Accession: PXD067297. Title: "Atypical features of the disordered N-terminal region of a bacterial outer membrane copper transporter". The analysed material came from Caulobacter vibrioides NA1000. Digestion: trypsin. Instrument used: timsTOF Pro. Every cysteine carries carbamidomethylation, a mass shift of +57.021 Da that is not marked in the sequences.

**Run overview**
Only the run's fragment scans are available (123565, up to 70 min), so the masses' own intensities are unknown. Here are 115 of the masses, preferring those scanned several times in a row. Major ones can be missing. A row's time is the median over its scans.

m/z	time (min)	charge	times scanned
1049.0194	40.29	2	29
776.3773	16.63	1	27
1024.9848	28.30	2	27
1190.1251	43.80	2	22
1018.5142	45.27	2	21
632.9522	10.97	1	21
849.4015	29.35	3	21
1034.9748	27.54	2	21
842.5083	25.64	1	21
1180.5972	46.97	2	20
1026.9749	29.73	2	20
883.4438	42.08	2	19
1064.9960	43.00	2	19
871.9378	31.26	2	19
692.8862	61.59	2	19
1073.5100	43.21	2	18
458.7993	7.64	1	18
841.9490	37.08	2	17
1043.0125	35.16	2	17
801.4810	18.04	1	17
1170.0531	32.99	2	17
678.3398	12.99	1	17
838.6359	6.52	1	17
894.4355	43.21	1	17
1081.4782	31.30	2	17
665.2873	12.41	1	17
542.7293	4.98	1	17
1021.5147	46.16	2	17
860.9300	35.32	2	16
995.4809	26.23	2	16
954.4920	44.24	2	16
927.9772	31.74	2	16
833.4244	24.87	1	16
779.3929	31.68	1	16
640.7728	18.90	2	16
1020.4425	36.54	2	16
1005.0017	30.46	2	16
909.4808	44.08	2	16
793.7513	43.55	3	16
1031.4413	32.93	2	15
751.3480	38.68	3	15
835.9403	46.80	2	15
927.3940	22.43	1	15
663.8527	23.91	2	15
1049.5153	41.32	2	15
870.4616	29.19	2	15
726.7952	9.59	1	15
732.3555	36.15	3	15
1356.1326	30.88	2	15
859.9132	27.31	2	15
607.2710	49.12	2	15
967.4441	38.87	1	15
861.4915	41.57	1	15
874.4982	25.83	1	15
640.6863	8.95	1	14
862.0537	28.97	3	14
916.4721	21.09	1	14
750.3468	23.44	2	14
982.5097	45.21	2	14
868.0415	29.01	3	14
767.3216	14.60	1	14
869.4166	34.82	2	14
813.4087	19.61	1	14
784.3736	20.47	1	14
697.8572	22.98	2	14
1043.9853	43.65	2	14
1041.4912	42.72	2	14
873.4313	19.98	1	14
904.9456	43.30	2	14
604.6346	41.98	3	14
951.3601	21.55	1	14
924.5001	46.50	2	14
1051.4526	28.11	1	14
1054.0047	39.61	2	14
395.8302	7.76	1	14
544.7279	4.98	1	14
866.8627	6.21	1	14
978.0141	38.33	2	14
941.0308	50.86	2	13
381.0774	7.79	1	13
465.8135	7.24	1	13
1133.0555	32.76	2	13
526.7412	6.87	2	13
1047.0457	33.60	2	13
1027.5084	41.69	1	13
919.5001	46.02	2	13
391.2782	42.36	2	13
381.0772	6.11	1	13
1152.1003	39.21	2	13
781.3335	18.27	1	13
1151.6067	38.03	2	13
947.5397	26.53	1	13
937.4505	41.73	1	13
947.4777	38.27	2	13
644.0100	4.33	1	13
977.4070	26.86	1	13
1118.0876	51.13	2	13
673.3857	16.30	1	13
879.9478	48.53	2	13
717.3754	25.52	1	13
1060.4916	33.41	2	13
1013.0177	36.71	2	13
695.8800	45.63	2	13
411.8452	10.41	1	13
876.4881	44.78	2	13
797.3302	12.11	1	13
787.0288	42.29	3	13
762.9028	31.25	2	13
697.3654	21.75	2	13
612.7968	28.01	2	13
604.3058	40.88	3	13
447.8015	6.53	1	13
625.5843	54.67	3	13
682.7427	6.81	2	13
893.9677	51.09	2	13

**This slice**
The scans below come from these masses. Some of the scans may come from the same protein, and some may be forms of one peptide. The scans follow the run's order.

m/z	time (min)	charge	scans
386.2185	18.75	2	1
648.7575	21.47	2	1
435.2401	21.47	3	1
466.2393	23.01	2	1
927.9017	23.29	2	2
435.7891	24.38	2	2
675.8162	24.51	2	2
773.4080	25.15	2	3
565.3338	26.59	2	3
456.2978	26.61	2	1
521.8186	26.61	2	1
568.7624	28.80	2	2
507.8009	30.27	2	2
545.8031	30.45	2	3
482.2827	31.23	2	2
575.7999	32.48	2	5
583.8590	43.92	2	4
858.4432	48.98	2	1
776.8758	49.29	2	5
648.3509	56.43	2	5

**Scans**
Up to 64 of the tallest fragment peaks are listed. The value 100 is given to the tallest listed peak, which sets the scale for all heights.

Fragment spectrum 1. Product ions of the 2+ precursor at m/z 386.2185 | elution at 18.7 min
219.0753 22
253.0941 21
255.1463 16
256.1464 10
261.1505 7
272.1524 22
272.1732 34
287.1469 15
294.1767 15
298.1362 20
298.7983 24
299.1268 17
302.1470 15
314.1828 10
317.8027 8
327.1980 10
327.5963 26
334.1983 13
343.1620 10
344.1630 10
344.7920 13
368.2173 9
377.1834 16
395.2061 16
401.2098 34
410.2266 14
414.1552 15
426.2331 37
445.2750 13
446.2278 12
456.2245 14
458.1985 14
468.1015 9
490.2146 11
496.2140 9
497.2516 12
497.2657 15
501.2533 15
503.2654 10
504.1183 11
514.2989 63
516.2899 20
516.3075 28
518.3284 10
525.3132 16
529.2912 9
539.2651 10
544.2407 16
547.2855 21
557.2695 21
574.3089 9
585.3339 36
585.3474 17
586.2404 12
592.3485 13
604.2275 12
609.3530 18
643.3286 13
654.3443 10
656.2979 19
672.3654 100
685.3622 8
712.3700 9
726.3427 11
Top candidate: VSALEPR
Match probability: 0.99
From: Tetratricopeptide repeat family protein (CCNA_03228, A0A0H3CBU7)
Interpreted peaks:
672.37 y6
514.30 y4
585.33 y5
401.21 y3
272.17 y2
255.15 y2-NH3
497.27 y4-NH3
654.34 y6-H2O

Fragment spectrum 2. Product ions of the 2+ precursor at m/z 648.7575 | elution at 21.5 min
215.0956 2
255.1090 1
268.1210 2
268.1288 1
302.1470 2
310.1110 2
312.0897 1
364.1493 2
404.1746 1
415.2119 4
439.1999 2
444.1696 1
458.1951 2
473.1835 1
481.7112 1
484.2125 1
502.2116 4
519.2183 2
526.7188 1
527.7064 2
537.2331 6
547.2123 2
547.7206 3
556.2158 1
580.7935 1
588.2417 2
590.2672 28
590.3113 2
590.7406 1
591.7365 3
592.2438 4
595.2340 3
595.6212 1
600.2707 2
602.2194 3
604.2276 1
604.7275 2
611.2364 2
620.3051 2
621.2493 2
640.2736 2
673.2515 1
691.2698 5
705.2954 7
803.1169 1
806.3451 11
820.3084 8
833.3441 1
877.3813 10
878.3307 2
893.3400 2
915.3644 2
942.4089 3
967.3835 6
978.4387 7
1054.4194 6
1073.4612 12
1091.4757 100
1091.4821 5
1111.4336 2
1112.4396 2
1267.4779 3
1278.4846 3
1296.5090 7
Top candidate: GGAGSFEGDHYEA
Match probability: 0.99
From: Large ribosomal subunit protein bL9 (rplI, B8GVN4)
Interpreted peaks:
820.31 y7
1296.51 p
1054.42 y9
967.38 y8
691.27 y6
592.24 y11 2+ isotope
591.74 y11 2+
595.23 b12-H2O 2+
1112.44 y10 isotope
527.71 y9 2+
1111.43 y10
547.21 y10-H2O 2+
519.22 y4
611.24 y12-H2O 2+
364.15 y3-H2O
588.24 b7-H2O
604.73 b12 2+ isotope
915.36 b10
604.23 b12 2+
673.25 y6-H2O
556.22 y10 2+

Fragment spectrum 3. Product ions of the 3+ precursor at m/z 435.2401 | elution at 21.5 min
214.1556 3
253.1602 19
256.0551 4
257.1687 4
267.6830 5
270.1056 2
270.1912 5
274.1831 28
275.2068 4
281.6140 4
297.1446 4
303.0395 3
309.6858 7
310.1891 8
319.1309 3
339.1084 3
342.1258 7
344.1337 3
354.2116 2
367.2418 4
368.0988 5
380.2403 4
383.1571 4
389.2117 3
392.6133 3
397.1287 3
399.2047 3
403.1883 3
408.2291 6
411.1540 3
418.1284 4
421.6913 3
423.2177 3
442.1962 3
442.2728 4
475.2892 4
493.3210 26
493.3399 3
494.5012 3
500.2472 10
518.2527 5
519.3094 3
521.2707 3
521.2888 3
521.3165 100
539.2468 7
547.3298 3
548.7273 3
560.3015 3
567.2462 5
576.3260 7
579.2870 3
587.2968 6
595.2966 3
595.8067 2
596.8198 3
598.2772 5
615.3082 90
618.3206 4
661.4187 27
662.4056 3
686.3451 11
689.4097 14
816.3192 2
Top candidate: IRPPGPAPEDVR
Match probability: 0.99
From: Sphingosine kinase/diacylglycerol kinase-related protein (CCNA_01218, A0A0H3C600)
Interpreted peaks:
521.32 b5
615.31 y5
274.18 y2
493.32 a5
253.16 b2-NH3
689.41 b7
686.35 y6
500.25 y4-H2O
309.69 b6 2+
342.13 int PED
587.30 y11-NH3 2+
518.25 y4
598.28 y5-NH3
270.19 b2
367.24 b3
389.21 y3
595.81 y11 2+

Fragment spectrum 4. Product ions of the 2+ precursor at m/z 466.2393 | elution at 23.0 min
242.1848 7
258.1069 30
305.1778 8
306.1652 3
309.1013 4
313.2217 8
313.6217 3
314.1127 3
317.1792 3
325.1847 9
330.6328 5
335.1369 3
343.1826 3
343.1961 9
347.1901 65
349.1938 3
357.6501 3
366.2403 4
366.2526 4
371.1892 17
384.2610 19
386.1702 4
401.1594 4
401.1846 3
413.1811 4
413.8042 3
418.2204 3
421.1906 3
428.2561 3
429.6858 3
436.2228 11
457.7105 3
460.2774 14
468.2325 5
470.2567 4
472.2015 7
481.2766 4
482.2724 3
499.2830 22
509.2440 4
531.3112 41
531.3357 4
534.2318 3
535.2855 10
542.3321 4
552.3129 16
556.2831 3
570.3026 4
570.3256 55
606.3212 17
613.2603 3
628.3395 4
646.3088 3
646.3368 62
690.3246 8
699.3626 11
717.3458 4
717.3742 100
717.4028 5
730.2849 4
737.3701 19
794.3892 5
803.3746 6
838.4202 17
Top candidate: DVADAIKAE
Match probability: 0.99
From: Large ribosomal subunit protein bL9 (rplI, B8GVN4)
Interpreted peaks:
717.37 y7
347.19 y3
646.34 y6
531.31 y5
258.11 int ADA
384.26 int AIKA
371.19 int ADAI
460.28 y4
699.36 y7-H2O
313.22 int AIK
242.18 int IK
472.20 b5

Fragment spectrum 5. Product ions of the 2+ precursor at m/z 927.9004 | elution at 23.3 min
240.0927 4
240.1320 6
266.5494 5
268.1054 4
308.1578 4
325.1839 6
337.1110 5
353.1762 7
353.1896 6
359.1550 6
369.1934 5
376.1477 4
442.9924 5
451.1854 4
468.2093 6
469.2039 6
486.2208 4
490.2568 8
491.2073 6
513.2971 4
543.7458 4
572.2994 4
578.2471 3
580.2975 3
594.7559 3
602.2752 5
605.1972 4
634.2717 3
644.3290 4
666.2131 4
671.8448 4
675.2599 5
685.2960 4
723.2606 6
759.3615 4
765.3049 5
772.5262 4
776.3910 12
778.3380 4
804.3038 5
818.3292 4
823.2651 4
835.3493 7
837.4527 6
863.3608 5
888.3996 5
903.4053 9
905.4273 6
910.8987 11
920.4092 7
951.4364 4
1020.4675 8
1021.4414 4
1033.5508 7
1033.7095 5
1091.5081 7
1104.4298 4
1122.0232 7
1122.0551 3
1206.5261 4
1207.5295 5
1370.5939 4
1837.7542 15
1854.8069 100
Top candidate: EQLDYDADENTADTVR
Match probability: 0.90
From: Tetratricopeptide repeat family protein (CCNA_03228, A0A0H3CBU7)
Interpreted peaks:
1854.81 p
776.39 y7
1020.47 y9
490.26 y4
353.18 b3-H2O
1091.51 y10
835.35 b7
468.21 b4-H2O
905.43 y8
1207.53 y11 isotope
888.40 y8-NH3
486.22 b4
685.30 y12 2+
1206.53 y11
644.33 y6-H2O
759.36 y7-NH3
818.33 b7-NH3
594.76 y11-H2O 2+

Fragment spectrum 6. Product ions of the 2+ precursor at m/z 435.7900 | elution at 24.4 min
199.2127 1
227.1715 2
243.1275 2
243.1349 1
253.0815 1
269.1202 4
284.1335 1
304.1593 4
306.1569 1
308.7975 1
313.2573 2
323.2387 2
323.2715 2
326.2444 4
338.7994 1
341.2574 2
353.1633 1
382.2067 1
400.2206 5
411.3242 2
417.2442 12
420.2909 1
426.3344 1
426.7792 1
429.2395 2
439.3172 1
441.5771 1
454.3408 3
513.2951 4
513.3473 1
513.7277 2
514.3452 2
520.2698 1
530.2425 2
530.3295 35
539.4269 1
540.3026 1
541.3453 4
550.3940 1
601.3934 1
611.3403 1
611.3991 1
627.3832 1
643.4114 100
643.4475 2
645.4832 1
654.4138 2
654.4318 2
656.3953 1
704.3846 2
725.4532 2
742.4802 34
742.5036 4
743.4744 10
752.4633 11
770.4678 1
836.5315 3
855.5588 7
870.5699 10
Top candidate: KVILLER
Match probability: 0.99
From: Large ribosomal subunit protein bL9 (rplI, B8GVN4)
Interpreted peaks:
643.41 y5
530.33 y4
742.48 y6
417.24 y3
870.57 p
400.22 y3-NH3
304.16 y2
326.24 int VIL
513.30 y4-NH3
454.34 b4
323.24 b3-H2O
725.45 y6-NH3
341.26 b3
313.26 a3
426.78 p-H2O 2+
243.13 int LE
550.39 b5-NH3

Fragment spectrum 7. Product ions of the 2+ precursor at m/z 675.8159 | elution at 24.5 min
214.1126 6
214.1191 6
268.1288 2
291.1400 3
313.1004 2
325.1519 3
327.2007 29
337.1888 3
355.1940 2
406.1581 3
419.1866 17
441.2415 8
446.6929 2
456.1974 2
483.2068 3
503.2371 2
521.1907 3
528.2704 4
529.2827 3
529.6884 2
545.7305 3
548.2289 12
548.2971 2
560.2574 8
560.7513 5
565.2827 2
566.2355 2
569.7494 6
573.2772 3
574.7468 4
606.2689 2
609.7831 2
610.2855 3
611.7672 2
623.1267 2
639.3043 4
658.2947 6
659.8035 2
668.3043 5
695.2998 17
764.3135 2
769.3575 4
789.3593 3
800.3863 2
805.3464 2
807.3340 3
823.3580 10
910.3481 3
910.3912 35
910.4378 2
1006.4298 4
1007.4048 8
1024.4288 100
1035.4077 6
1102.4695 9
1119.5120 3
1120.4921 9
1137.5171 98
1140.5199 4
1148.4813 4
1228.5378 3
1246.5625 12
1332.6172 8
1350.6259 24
Top candidate: NVINSQFEEDR
Match probability: 0.99
From: Large ribosomal subunit protein bL9 (rplI, B8GVN4)
Interpreted peaks:
1024.43 y8
1137.52 y9
910.39 y7
327.20 b3
1350.63 p
695.30 y5
419.19 y3
548.23 y4
823.36 y6
1120.49 y9-NH3
560.26 y9-H2O 2+
1007.40 y8-NH3
441.24 b4
214.12 b2
560.75 y9-NH3 2+
1006.43 y8-H2O
639.30 b6-NH3
528.27 b5
406.16 int FEE
1119.51 y9-H2O
610.29 y10-NH3 2+
446.69 y7-H2O 2+
805.35 y6-H2O
609.78 y10-H2O 2+

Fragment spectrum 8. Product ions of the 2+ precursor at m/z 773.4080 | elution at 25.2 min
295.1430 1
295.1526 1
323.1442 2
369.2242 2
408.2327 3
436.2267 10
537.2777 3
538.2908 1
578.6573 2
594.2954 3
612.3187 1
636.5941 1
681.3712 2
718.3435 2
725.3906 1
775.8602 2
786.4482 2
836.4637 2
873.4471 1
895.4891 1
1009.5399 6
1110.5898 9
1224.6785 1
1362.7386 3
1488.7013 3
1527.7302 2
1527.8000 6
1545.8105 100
Top candidate: GGAHITGGGLIENPPR
Match probability: 0.99
From: Phosphoribosylformylglycinamidine cyclo-ligase (purM, A0A0H3C924)
Interpreted peaks:
1545.81 p
436.23 b5
1110.59 y11
1009.54 y10
537.28 b6
408.23 a5
594.30 b7
323.14 b4
369.22 y3
725.39 y6
612.32 y5
295.15 a4
895.49 y8

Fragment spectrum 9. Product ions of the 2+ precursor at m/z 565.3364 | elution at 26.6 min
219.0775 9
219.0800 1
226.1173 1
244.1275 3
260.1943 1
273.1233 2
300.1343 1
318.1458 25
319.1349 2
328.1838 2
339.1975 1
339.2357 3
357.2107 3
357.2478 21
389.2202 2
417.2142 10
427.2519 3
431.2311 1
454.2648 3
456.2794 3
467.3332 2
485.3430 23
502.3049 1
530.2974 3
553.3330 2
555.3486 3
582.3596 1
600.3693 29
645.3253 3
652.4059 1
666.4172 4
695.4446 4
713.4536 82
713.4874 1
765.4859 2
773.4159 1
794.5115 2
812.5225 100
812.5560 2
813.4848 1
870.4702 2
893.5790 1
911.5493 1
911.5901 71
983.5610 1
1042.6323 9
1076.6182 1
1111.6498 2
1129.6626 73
Top candidate: SMVVLDKPIK
Match probability: 0.99
From: Large ribosomal subunit protein bL9 (rplI, B8GVN4)
Interpreted peaks:
812.52 y7
713.45 y6
1129.66 p
911.59 y8
600.37 y5
318.15 b3
485.34 y4
357.25 y3
417.21 b4
1042.63 y9
695.44 y6-H2O
244.13 int DK
427.25 int VVLD
357.21 int LDK
530.30 b5
645.33 b6
456.28 int VLDK
454.26 int LDKP
339.24 y3-H2O
389.22 a4
467.33 y4-H2O
328.18 int VLD
870.47 b8
794.51 y7-H2O
983.56 b9
219.08 b2
300.13 b3-H2O
893.58 y8-H2O
582.36 y5-H2O
502.30 a5
773.42 b7
260.19 y2

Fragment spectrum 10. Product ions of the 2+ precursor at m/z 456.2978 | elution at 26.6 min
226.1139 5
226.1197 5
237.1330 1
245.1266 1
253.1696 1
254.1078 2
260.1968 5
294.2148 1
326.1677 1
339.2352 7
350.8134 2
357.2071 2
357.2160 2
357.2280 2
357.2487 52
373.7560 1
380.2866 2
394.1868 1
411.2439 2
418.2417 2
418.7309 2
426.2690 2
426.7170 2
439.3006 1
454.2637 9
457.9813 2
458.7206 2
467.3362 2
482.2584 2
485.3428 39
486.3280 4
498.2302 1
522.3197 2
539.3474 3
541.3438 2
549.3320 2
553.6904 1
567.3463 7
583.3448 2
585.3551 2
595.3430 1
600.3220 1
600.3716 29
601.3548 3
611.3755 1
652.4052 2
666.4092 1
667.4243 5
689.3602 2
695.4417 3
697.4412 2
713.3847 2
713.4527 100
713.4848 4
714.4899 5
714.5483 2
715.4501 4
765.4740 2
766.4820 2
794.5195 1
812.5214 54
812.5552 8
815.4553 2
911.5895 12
Relative to scan 9, the neutral mass is about 218.08 Da lighter. The peaks in common include scan 9's y2, y3, y4, y5, y6 and y7. Shifted by that mass: that scan's b8 to 652.41 (b6 here), b9 to 765.47 (b7 here).
Top candidate: VVLDKPIK
Match probability: 0.99
From: Large ribosomal subunit protein bL9 (rplI, B8GVN4)
Interpreted peaks:
713.45 y6
812.52 y7
357.25 y3
485.34 y4
600.37 y5
911.59 p
454.26 int LDKP
339.24 y3-H2O
260.20 y2
695.44 y6-H2O
467.34 y4-H2O
583.34 y5-NH3
765.47 b7
357.23 y6 2+
652.41 b6
294.21 b3-H2O
794.52 y7-H2O

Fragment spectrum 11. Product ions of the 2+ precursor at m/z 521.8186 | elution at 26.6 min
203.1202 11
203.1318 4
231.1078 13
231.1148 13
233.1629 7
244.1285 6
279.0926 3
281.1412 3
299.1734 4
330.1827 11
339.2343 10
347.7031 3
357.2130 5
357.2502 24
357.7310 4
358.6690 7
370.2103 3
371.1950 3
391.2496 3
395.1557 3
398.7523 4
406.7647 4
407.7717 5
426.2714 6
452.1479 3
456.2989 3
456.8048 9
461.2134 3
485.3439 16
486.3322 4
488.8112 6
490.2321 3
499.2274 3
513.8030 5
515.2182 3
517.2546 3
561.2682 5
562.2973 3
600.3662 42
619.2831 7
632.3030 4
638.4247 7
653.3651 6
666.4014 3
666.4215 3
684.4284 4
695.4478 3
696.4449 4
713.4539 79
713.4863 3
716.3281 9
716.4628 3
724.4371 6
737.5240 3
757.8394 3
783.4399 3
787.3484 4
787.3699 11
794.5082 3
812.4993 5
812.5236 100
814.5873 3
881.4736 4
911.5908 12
Compared with scan 9, the neutral mass is about 87.04 Da lighter. Shared peaks include that scan's y3, y4, y5, y6, y7 and y8. Shifted by that mass: scan 9's b3 to 231.11 (b2 here), b4 to 330.18 (b3 here), b8 to 783.44 (b7 here).
Top candidate: MVVLDKPIK
Match probability: 0.99
From: Large ribosomal subunit protein bL9 (rplI, B8GVN4)
Interpreted peaks:
812.52 y7
713.45 y6
600.37 y5
357.25 y3
485.34 y4
231.11 b2
911.59 y8
203.12 a2
330.18 b3
244.13 int DK
357.21 int LDK
406.76 y7 2+
794.51 y7-H2O
456.30 y8 2+
783.44 b7
695.45 y6-H2O

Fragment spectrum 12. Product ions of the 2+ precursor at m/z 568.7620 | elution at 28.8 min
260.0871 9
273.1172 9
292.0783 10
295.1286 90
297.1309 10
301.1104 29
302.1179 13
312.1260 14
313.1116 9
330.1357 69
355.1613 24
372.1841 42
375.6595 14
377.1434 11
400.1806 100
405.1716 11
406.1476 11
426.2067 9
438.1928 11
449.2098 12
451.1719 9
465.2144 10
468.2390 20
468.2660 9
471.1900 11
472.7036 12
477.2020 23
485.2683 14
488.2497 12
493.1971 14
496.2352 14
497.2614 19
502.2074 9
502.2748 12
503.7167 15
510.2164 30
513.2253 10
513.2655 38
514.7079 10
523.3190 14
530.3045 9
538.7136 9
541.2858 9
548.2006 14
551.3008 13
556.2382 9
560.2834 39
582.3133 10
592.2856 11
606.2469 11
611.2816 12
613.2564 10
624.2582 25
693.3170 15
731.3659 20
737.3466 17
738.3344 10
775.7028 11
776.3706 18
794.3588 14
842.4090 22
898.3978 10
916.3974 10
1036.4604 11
Top candidate: GENVINSQFE
Match probability: 0.98
From: Large ribosomal subunit protein bL9 (rplI, B8GVN4)
Interpreted peaks:
400.18 b4
295.13 y2
372.18 a4
513.27 b5
510.22 y4
301.11 b3
624.26 y5
842.41 b8
737.35 y6
493.20 y4-NH3
496.24 b5-NH3
485.27 a5
606.25 y5-H2O
405.17 y3-H2O
273.12 a3

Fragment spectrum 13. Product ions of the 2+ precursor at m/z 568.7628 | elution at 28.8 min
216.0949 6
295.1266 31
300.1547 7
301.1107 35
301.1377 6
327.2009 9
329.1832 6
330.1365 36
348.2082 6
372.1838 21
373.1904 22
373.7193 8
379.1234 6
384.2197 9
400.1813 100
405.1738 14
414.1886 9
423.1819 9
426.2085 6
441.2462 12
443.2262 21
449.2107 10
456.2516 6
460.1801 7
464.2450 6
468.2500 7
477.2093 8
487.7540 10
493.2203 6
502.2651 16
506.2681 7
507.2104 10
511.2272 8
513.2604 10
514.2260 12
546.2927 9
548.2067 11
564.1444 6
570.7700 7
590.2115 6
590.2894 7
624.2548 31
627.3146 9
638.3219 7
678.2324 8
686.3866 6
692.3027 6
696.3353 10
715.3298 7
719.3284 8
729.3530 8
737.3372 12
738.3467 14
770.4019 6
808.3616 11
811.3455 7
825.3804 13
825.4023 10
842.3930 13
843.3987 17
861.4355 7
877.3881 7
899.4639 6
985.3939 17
The same precursor as scan 12 and at about the same time. Shared peaks include scan 12's b3, b4, b5, b8, y2, y5 and y6.
Top candidate: GENVINSQFE
Match probability: 0.99
From: Large ribosomal subunit protein bL9 (rplI, B8GVN4)
Interpreted peaks:
400.18 b4
330.14 int NSQ
301.11 b3
624.25 y5
295.13 y2
372.18 a4
405.17 y3-H2O
842.39 b8
737.34 y6
513.26 b5
327.20 int NVI
423.18 y3
719.33 y6-H2O

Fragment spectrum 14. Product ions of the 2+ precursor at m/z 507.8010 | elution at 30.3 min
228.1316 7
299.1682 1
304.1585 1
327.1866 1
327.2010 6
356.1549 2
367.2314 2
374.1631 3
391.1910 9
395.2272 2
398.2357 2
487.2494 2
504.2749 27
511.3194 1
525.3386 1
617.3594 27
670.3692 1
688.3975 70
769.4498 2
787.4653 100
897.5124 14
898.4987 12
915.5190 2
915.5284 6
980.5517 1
Top candidate: VQVAILSER
Match probability: 0.99
From: Small ribosomal subunit protein uS15 (rpsO, B8GWZ1)
Interpreted peaks:
787.47 y7
688.40 y6
617.36 y5
504.27 y4
897.51 y8-H2O
898.50 y8-NH3
391.19 y3
228.13 b2
915.53 y8
327.20 b3
374.16 y3-NH3
398.24 b4
769.45 y7-H2O
487.25 y4-NH3
299.17 int QVA
304.16 y2
511.32 b5

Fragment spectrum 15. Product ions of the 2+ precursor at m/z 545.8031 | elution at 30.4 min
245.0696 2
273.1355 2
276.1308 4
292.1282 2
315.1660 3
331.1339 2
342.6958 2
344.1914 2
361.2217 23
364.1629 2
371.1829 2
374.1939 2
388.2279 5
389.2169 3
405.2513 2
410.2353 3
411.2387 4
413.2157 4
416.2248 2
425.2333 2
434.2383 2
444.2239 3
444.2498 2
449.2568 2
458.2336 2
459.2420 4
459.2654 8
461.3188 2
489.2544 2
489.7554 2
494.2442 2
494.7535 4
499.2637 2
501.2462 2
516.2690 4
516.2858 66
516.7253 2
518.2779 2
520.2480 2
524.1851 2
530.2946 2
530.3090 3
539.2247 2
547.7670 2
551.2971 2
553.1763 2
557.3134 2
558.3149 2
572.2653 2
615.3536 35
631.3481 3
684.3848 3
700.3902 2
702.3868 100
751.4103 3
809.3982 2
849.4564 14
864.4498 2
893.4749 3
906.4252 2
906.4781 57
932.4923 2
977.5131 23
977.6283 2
Top candidate: LAGFSVGAVNR
Match probability: 0.99
From: Phosphoribosylformylglycinamidine cyclo-ligase (purM, A0A0H3C924)
Interpreted peaks:
702.39 y7
516.29 y5
906.48 y9
615.35 y6
977.51 y10
361.22 a4
849.46 y8
459.27 y4
388.23 y3
276.13 int AGF
389.22 b4
315.17 int SVGA
684.38 y7-H2O
342.70 y7-H2O 2+
557.31 b6-H2O
489.76 y10 2+ isotope
489.25 y10 2+
458.23 b5-H2O
499.26 y5-NH3
416.22 y8-H2O 2+
292.13 int GFS
425.23 y8 2+

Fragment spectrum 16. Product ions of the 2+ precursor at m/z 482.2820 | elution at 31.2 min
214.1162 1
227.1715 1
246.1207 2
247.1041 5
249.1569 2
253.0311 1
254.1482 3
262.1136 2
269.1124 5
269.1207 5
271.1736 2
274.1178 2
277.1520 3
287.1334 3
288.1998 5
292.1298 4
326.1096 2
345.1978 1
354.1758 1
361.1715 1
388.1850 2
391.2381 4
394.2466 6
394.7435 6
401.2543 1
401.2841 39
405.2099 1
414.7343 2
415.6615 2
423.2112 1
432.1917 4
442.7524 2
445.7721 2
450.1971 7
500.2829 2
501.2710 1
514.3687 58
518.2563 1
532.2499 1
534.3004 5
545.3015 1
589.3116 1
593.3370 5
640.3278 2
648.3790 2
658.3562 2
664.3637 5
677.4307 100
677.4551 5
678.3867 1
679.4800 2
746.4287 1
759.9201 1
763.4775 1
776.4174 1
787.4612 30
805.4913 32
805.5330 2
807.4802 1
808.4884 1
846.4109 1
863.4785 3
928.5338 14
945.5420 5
Top candidate: GTQYILIR
Match probability: 0.99
From: Large ribosomal subunit protein bL9 (rplI, B8GVN4)
Interpreted peaks:
677.43 y5
514.37 y4
401.28 y3
805.49 y6
450.20 b4
288.20 y2
269.12 b3-H2O
292.13 int QY
277.15 int YI
287.13 b3
658.36 b6-H2O
271.17 y2-NH3
249.16 int YI-CO
405.21 int QYI

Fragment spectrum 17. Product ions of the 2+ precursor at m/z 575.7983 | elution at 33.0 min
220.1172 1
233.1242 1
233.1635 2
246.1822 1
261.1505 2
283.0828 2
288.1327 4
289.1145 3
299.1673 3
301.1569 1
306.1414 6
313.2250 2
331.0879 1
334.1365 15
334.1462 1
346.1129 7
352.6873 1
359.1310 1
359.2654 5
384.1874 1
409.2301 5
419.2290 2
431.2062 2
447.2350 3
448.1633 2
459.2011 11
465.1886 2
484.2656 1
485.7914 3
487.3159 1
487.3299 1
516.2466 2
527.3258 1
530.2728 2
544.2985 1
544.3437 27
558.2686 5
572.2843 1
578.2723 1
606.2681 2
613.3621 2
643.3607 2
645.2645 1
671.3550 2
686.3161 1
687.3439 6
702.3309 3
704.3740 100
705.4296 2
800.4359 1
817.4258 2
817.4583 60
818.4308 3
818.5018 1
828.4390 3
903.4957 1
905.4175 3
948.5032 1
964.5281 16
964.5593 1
Top candidate: DAFICGQLVK
Match probability: 0.99
From: Phosphoribosylformylglycinamidine cyclo-ligase (purM, A0A0H3C924)
Interpreted peaks:
704.37 y6
817.46 y7
544.34 y5
964.53 y8
334.14 b3
459.20 int ICGQ
306.14 a3
687.34 y6-NH3
359.27 y3
409.23 y7 2+
905.42 b8
800.44 y7-NH3
487.33 y4
246.18 y2
527.33 y5-NH3
352.69 y6 2+

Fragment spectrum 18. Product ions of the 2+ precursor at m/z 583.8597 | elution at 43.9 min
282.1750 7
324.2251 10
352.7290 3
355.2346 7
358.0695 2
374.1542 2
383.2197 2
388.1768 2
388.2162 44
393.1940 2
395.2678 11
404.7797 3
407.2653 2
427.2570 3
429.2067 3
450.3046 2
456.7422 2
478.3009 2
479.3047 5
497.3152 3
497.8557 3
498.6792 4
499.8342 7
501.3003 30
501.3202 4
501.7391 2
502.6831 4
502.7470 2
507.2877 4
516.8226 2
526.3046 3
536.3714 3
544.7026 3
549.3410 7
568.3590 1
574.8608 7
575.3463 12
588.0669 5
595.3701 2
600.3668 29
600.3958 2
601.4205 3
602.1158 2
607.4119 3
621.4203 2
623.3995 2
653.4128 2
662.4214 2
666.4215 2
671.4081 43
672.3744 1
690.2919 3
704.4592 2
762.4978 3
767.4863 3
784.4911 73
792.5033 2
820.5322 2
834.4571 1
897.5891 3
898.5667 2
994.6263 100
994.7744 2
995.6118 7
Top candidate: ATPLLAVLPSGK
Match probability: 0.99
From: Sphingosine kinase/diacylglycerol kinase-related protein (CCNA_01218, A0A0H3C600)
Interpreted peaks:
994.63 y10
784.49 y8
388.22 y4
671.41 y7
501.30 y5
600.37 y6
575.35 p-NH3 2+
324.23 int PLL
549.34 b6-H2O
574.86 p-H2O 2+
897.59 y9
607.41 int PLLAVL
666.42 b7
478.30 b5-H2O

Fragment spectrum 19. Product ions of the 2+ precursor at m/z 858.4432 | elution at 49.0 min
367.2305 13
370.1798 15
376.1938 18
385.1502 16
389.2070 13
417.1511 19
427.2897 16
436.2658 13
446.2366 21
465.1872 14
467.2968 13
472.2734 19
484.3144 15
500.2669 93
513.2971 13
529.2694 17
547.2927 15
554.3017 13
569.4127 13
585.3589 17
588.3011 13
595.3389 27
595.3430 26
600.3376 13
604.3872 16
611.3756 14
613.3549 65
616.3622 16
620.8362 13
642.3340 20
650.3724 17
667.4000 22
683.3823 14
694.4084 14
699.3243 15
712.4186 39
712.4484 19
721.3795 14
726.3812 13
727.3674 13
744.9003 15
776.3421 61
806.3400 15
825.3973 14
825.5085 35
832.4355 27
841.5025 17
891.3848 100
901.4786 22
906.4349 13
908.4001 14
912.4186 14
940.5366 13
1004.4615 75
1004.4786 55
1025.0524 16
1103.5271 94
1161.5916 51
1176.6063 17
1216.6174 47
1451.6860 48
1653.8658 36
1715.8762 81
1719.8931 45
Top candidate: TGLDLLVIDGGDGTVRD
Match probability: 0.90
From: Sphingosine kinase/diacylglycerol kinase-related protein (CCNA_01218, A0A0H3C600)
Interpreted peaks:
891.38 y9
1103.53 y11
500.27 b5
1715.88 p
1004.46 y10
613.35 b6
776.34 y8
1216.62 y12
712.42 b7
825.51 b8
595.34 b6-H2O
472.27 a5
529.27 y5-H2O
585.36 a6
547.29 y5
694.41 b7-H2O
389.21 y3
940.54 b9

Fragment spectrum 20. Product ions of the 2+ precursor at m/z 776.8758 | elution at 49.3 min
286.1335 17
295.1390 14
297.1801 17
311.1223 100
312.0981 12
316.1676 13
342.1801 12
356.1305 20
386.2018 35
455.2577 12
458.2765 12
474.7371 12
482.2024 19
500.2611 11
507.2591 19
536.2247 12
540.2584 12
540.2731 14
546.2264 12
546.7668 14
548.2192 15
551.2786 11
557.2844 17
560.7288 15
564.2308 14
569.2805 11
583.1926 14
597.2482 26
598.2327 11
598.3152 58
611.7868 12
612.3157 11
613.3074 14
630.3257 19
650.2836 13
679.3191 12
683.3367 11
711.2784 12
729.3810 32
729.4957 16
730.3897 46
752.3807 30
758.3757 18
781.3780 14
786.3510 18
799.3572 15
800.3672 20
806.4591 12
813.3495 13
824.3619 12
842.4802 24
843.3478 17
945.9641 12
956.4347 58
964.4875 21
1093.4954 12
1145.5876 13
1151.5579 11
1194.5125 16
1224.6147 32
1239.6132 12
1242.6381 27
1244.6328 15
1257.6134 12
Top candidate: LSGGAPFVLDGEVYE
Match probability: 0.80
From: Sphingosine kinase/diacylglycerol kinase-related protein (CCNA_01218, A0A0H3C600), if the peptide is right
Interpreted peaks:
311.12 y2
386.20 b5
729.38 b8
1224.61 b13-H2O
1242.64 b13
842.48 b9
630.33 b7
711.28 y6
824.36 y7
612.32 b7-H2O

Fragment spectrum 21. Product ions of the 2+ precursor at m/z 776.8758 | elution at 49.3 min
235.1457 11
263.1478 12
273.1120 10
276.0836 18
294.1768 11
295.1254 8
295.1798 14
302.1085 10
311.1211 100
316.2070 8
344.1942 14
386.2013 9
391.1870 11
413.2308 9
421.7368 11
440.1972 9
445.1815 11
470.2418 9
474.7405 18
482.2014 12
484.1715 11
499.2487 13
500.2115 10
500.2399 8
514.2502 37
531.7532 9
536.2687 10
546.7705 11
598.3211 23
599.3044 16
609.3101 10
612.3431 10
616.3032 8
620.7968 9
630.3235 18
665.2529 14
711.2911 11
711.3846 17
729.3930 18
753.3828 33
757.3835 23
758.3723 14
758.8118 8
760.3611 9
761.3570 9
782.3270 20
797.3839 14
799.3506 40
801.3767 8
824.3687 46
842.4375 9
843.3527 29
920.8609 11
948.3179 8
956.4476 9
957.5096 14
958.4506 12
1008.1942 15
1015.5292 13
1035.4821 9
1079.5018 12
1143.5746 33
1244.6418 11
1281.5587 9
Top candidate: LSGGAPFVLDGEVYE
Match probability: 0.99
From: Sphingosine kinase/diacylglycerol kinase-related protein (CCNA_01218, A0A0H3C600)
Interpreted peaks:
311.12 y2
824.37 y7
1143.57 b12
630.32 b7
729.39 b8
711.38 b8-H2O
344.19 int PFV
957.51 b10
711.29 y6
386.20 b5

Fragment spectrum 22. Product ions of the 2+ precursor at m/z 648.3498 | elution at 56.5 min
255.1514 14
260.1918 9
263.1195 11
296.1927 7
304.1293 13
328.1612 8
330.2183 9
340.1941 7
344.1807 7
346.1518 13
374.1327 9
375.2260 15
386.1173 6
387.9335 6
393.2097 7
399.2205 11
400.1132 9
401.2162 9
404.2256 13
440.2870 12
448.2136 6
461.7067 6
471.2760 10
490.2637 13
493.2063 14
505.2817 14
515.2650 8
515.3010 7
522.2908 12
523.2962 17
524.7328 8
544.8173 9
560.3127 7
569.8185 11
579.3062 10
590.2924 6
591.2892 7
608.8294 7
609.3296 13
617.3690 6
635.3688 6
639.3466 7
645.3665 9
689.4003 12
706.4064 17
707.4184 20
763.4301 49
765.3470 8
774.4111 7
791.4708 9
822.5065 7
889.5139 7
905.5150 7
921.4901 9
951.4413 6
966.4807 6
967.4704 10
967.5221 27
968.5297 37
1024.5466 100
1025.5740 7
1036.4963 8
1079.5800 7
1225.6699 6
Top candidate: ASLGGFGALFDLK
Match probability: 0.99
From: Phosphoribosylformylglycinamidine cyclo-ligase (purM, A0A0H3C924)
Interpreted peaks:
1024.55 y10
763.43 y7
967.52 y9
706.41 y6
375.23 y3
689.40 y6-NH3
522.29 y4
260.19 y2
921.49 b10
1036.50 b11
515.27 b6-H2O
639.35 p-H2O 2+
560.31 y11-H2O 2+
774.41 b9
590.29 b7
617.37 y5-H2O
635.37 y5

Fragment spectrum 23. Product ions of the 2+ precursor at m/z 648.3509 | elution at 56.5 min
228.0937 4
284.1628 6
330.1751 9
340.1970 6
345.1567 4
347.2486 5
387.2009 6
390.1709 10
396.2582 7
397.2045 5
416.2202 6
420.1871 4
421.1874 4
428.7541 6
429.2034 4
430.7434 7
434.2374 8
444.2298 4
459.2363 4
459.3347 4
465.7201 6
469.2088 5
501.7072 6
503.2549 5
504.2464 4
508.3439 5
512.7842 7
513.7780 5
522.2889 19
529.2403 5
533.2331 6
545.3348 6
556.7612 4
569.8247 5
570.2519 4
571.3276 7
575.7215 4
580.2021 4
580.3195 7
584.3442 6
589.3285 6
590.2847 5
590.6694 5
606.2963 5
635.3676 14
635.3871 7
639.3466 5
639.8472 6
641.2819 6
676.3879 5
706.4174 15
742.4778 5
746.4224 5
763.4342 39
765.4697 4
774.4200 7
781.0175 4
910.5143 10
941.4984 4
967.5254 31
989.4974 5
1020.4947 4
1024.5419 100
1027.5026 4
Same precursor as scan 22 and at about the same time. Recurring here: scan 22's b7, b9, y4, y5, y6, y7, y9 and y10.
Top candidate: ASLGGFGALFDLK
Match probability: 0.99
From: Phosphoribosylformylglycinamidine cyclo-ligase (purM, A0A0H3C924)
Interpreted peaks:
1024.54 y10
763.43 y7
967.53 y9
522.29 y4
706.42 y6
635.37 y5
910.51 y8
512.78 y10 2+
774.42 b9
639.85 p-NH3 2+
590.28 b7
639.35 p-H2O 2+
746.42 y7-NH3

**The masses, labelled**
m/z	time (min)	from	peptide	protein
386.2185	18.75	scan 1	VSALEPR	Tetratricopeptide repeat family protein (A0A0H3CBU7)
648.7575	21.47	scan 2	GGAGSFEGDHYEA	rplI
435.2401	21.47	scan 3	IRPPGPAPEDVR	Sphingosine kinase/diacylglycerol kinase-related protein (A0A0H3C600)
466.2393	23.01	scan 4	DVADAIKAE	rplI
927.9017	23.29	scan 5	EQLDYDADENTADTVR	Tetratricopeptide repeat family protein (A0A0H3CBU7)
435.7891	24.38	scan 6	KVILLER	rplI
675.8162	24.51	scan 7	NVINSQFEEDR	rplI
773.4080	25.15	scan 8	GGAHITGGGLIENPPR	purM
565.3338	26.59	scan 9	SMVVLDKPIK	rplI
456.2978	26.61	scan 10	VVLDKPIK	rplI
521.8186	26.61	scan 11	MVVLDKPIK	rplI
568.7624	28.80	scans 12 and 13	GENVINSQFE	rplI
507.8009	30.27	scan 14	VQVAILSER	rpsO
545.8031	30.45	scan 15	LAGFSVGAVNR	purM
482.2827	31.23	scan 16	GTQYILIR	rplI
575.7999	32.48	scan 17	DAFICGQLVK	purM
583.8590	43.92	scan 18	ATPLLAVLPSGK	Sphingosine kinase/diacylglycerol kinase-related protein (A0A0H3C600)
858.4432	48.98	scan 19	TGLDLLVIDGGDGTVRD	Sphingosine kinase/diacylglycerol kinase-related protein (A0A0H3C600)
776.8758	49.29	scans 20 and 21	LSGGAPFVLDGEVYE	Sphingosine kinase/diacylglycerol kinase-related protein (A0A0H3C600)
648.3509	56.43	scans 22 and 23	ASLGGFGALFDLK	purM

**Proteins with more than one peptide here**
- Scans 1 and 5: 2 peptides of Tetratricopeptide repeat family protein (CCNA_03228, A0A0H3CBU7). These scans cover residues 105-111 and 384-399 of its 673 residues.
- Scans 2, 4, 6, 7, 9, 10, 11, 12, 13 and 16: 9 peptides of Large ribosomal subunit protein bL9 (rplI, B8GVN4). These scans cover residues 2-8, 74-81, 97-105, 112-121, 157-169 and 182-194 of its 194 residues.
- Scans 3, 18, 19 and 21: 4 peptides of Sphingosine kinase/diacylglycerol kinase-related protein (CCNA_01218, A0A0H3C600). These scans cover residues 43-54, 74-90, 102-113 and 299-313 of its 330 residues. Scan 20 may belong here too.
- Scans 8, 15, 17, 22 and 23: 4 peptides of Phosphoribosylformylglycinamidine cyclo-ligase (purM, A0A0H3C924). These scans cover residues 41-53, 158-168, 249-264 and 331-340 of its 341 residues.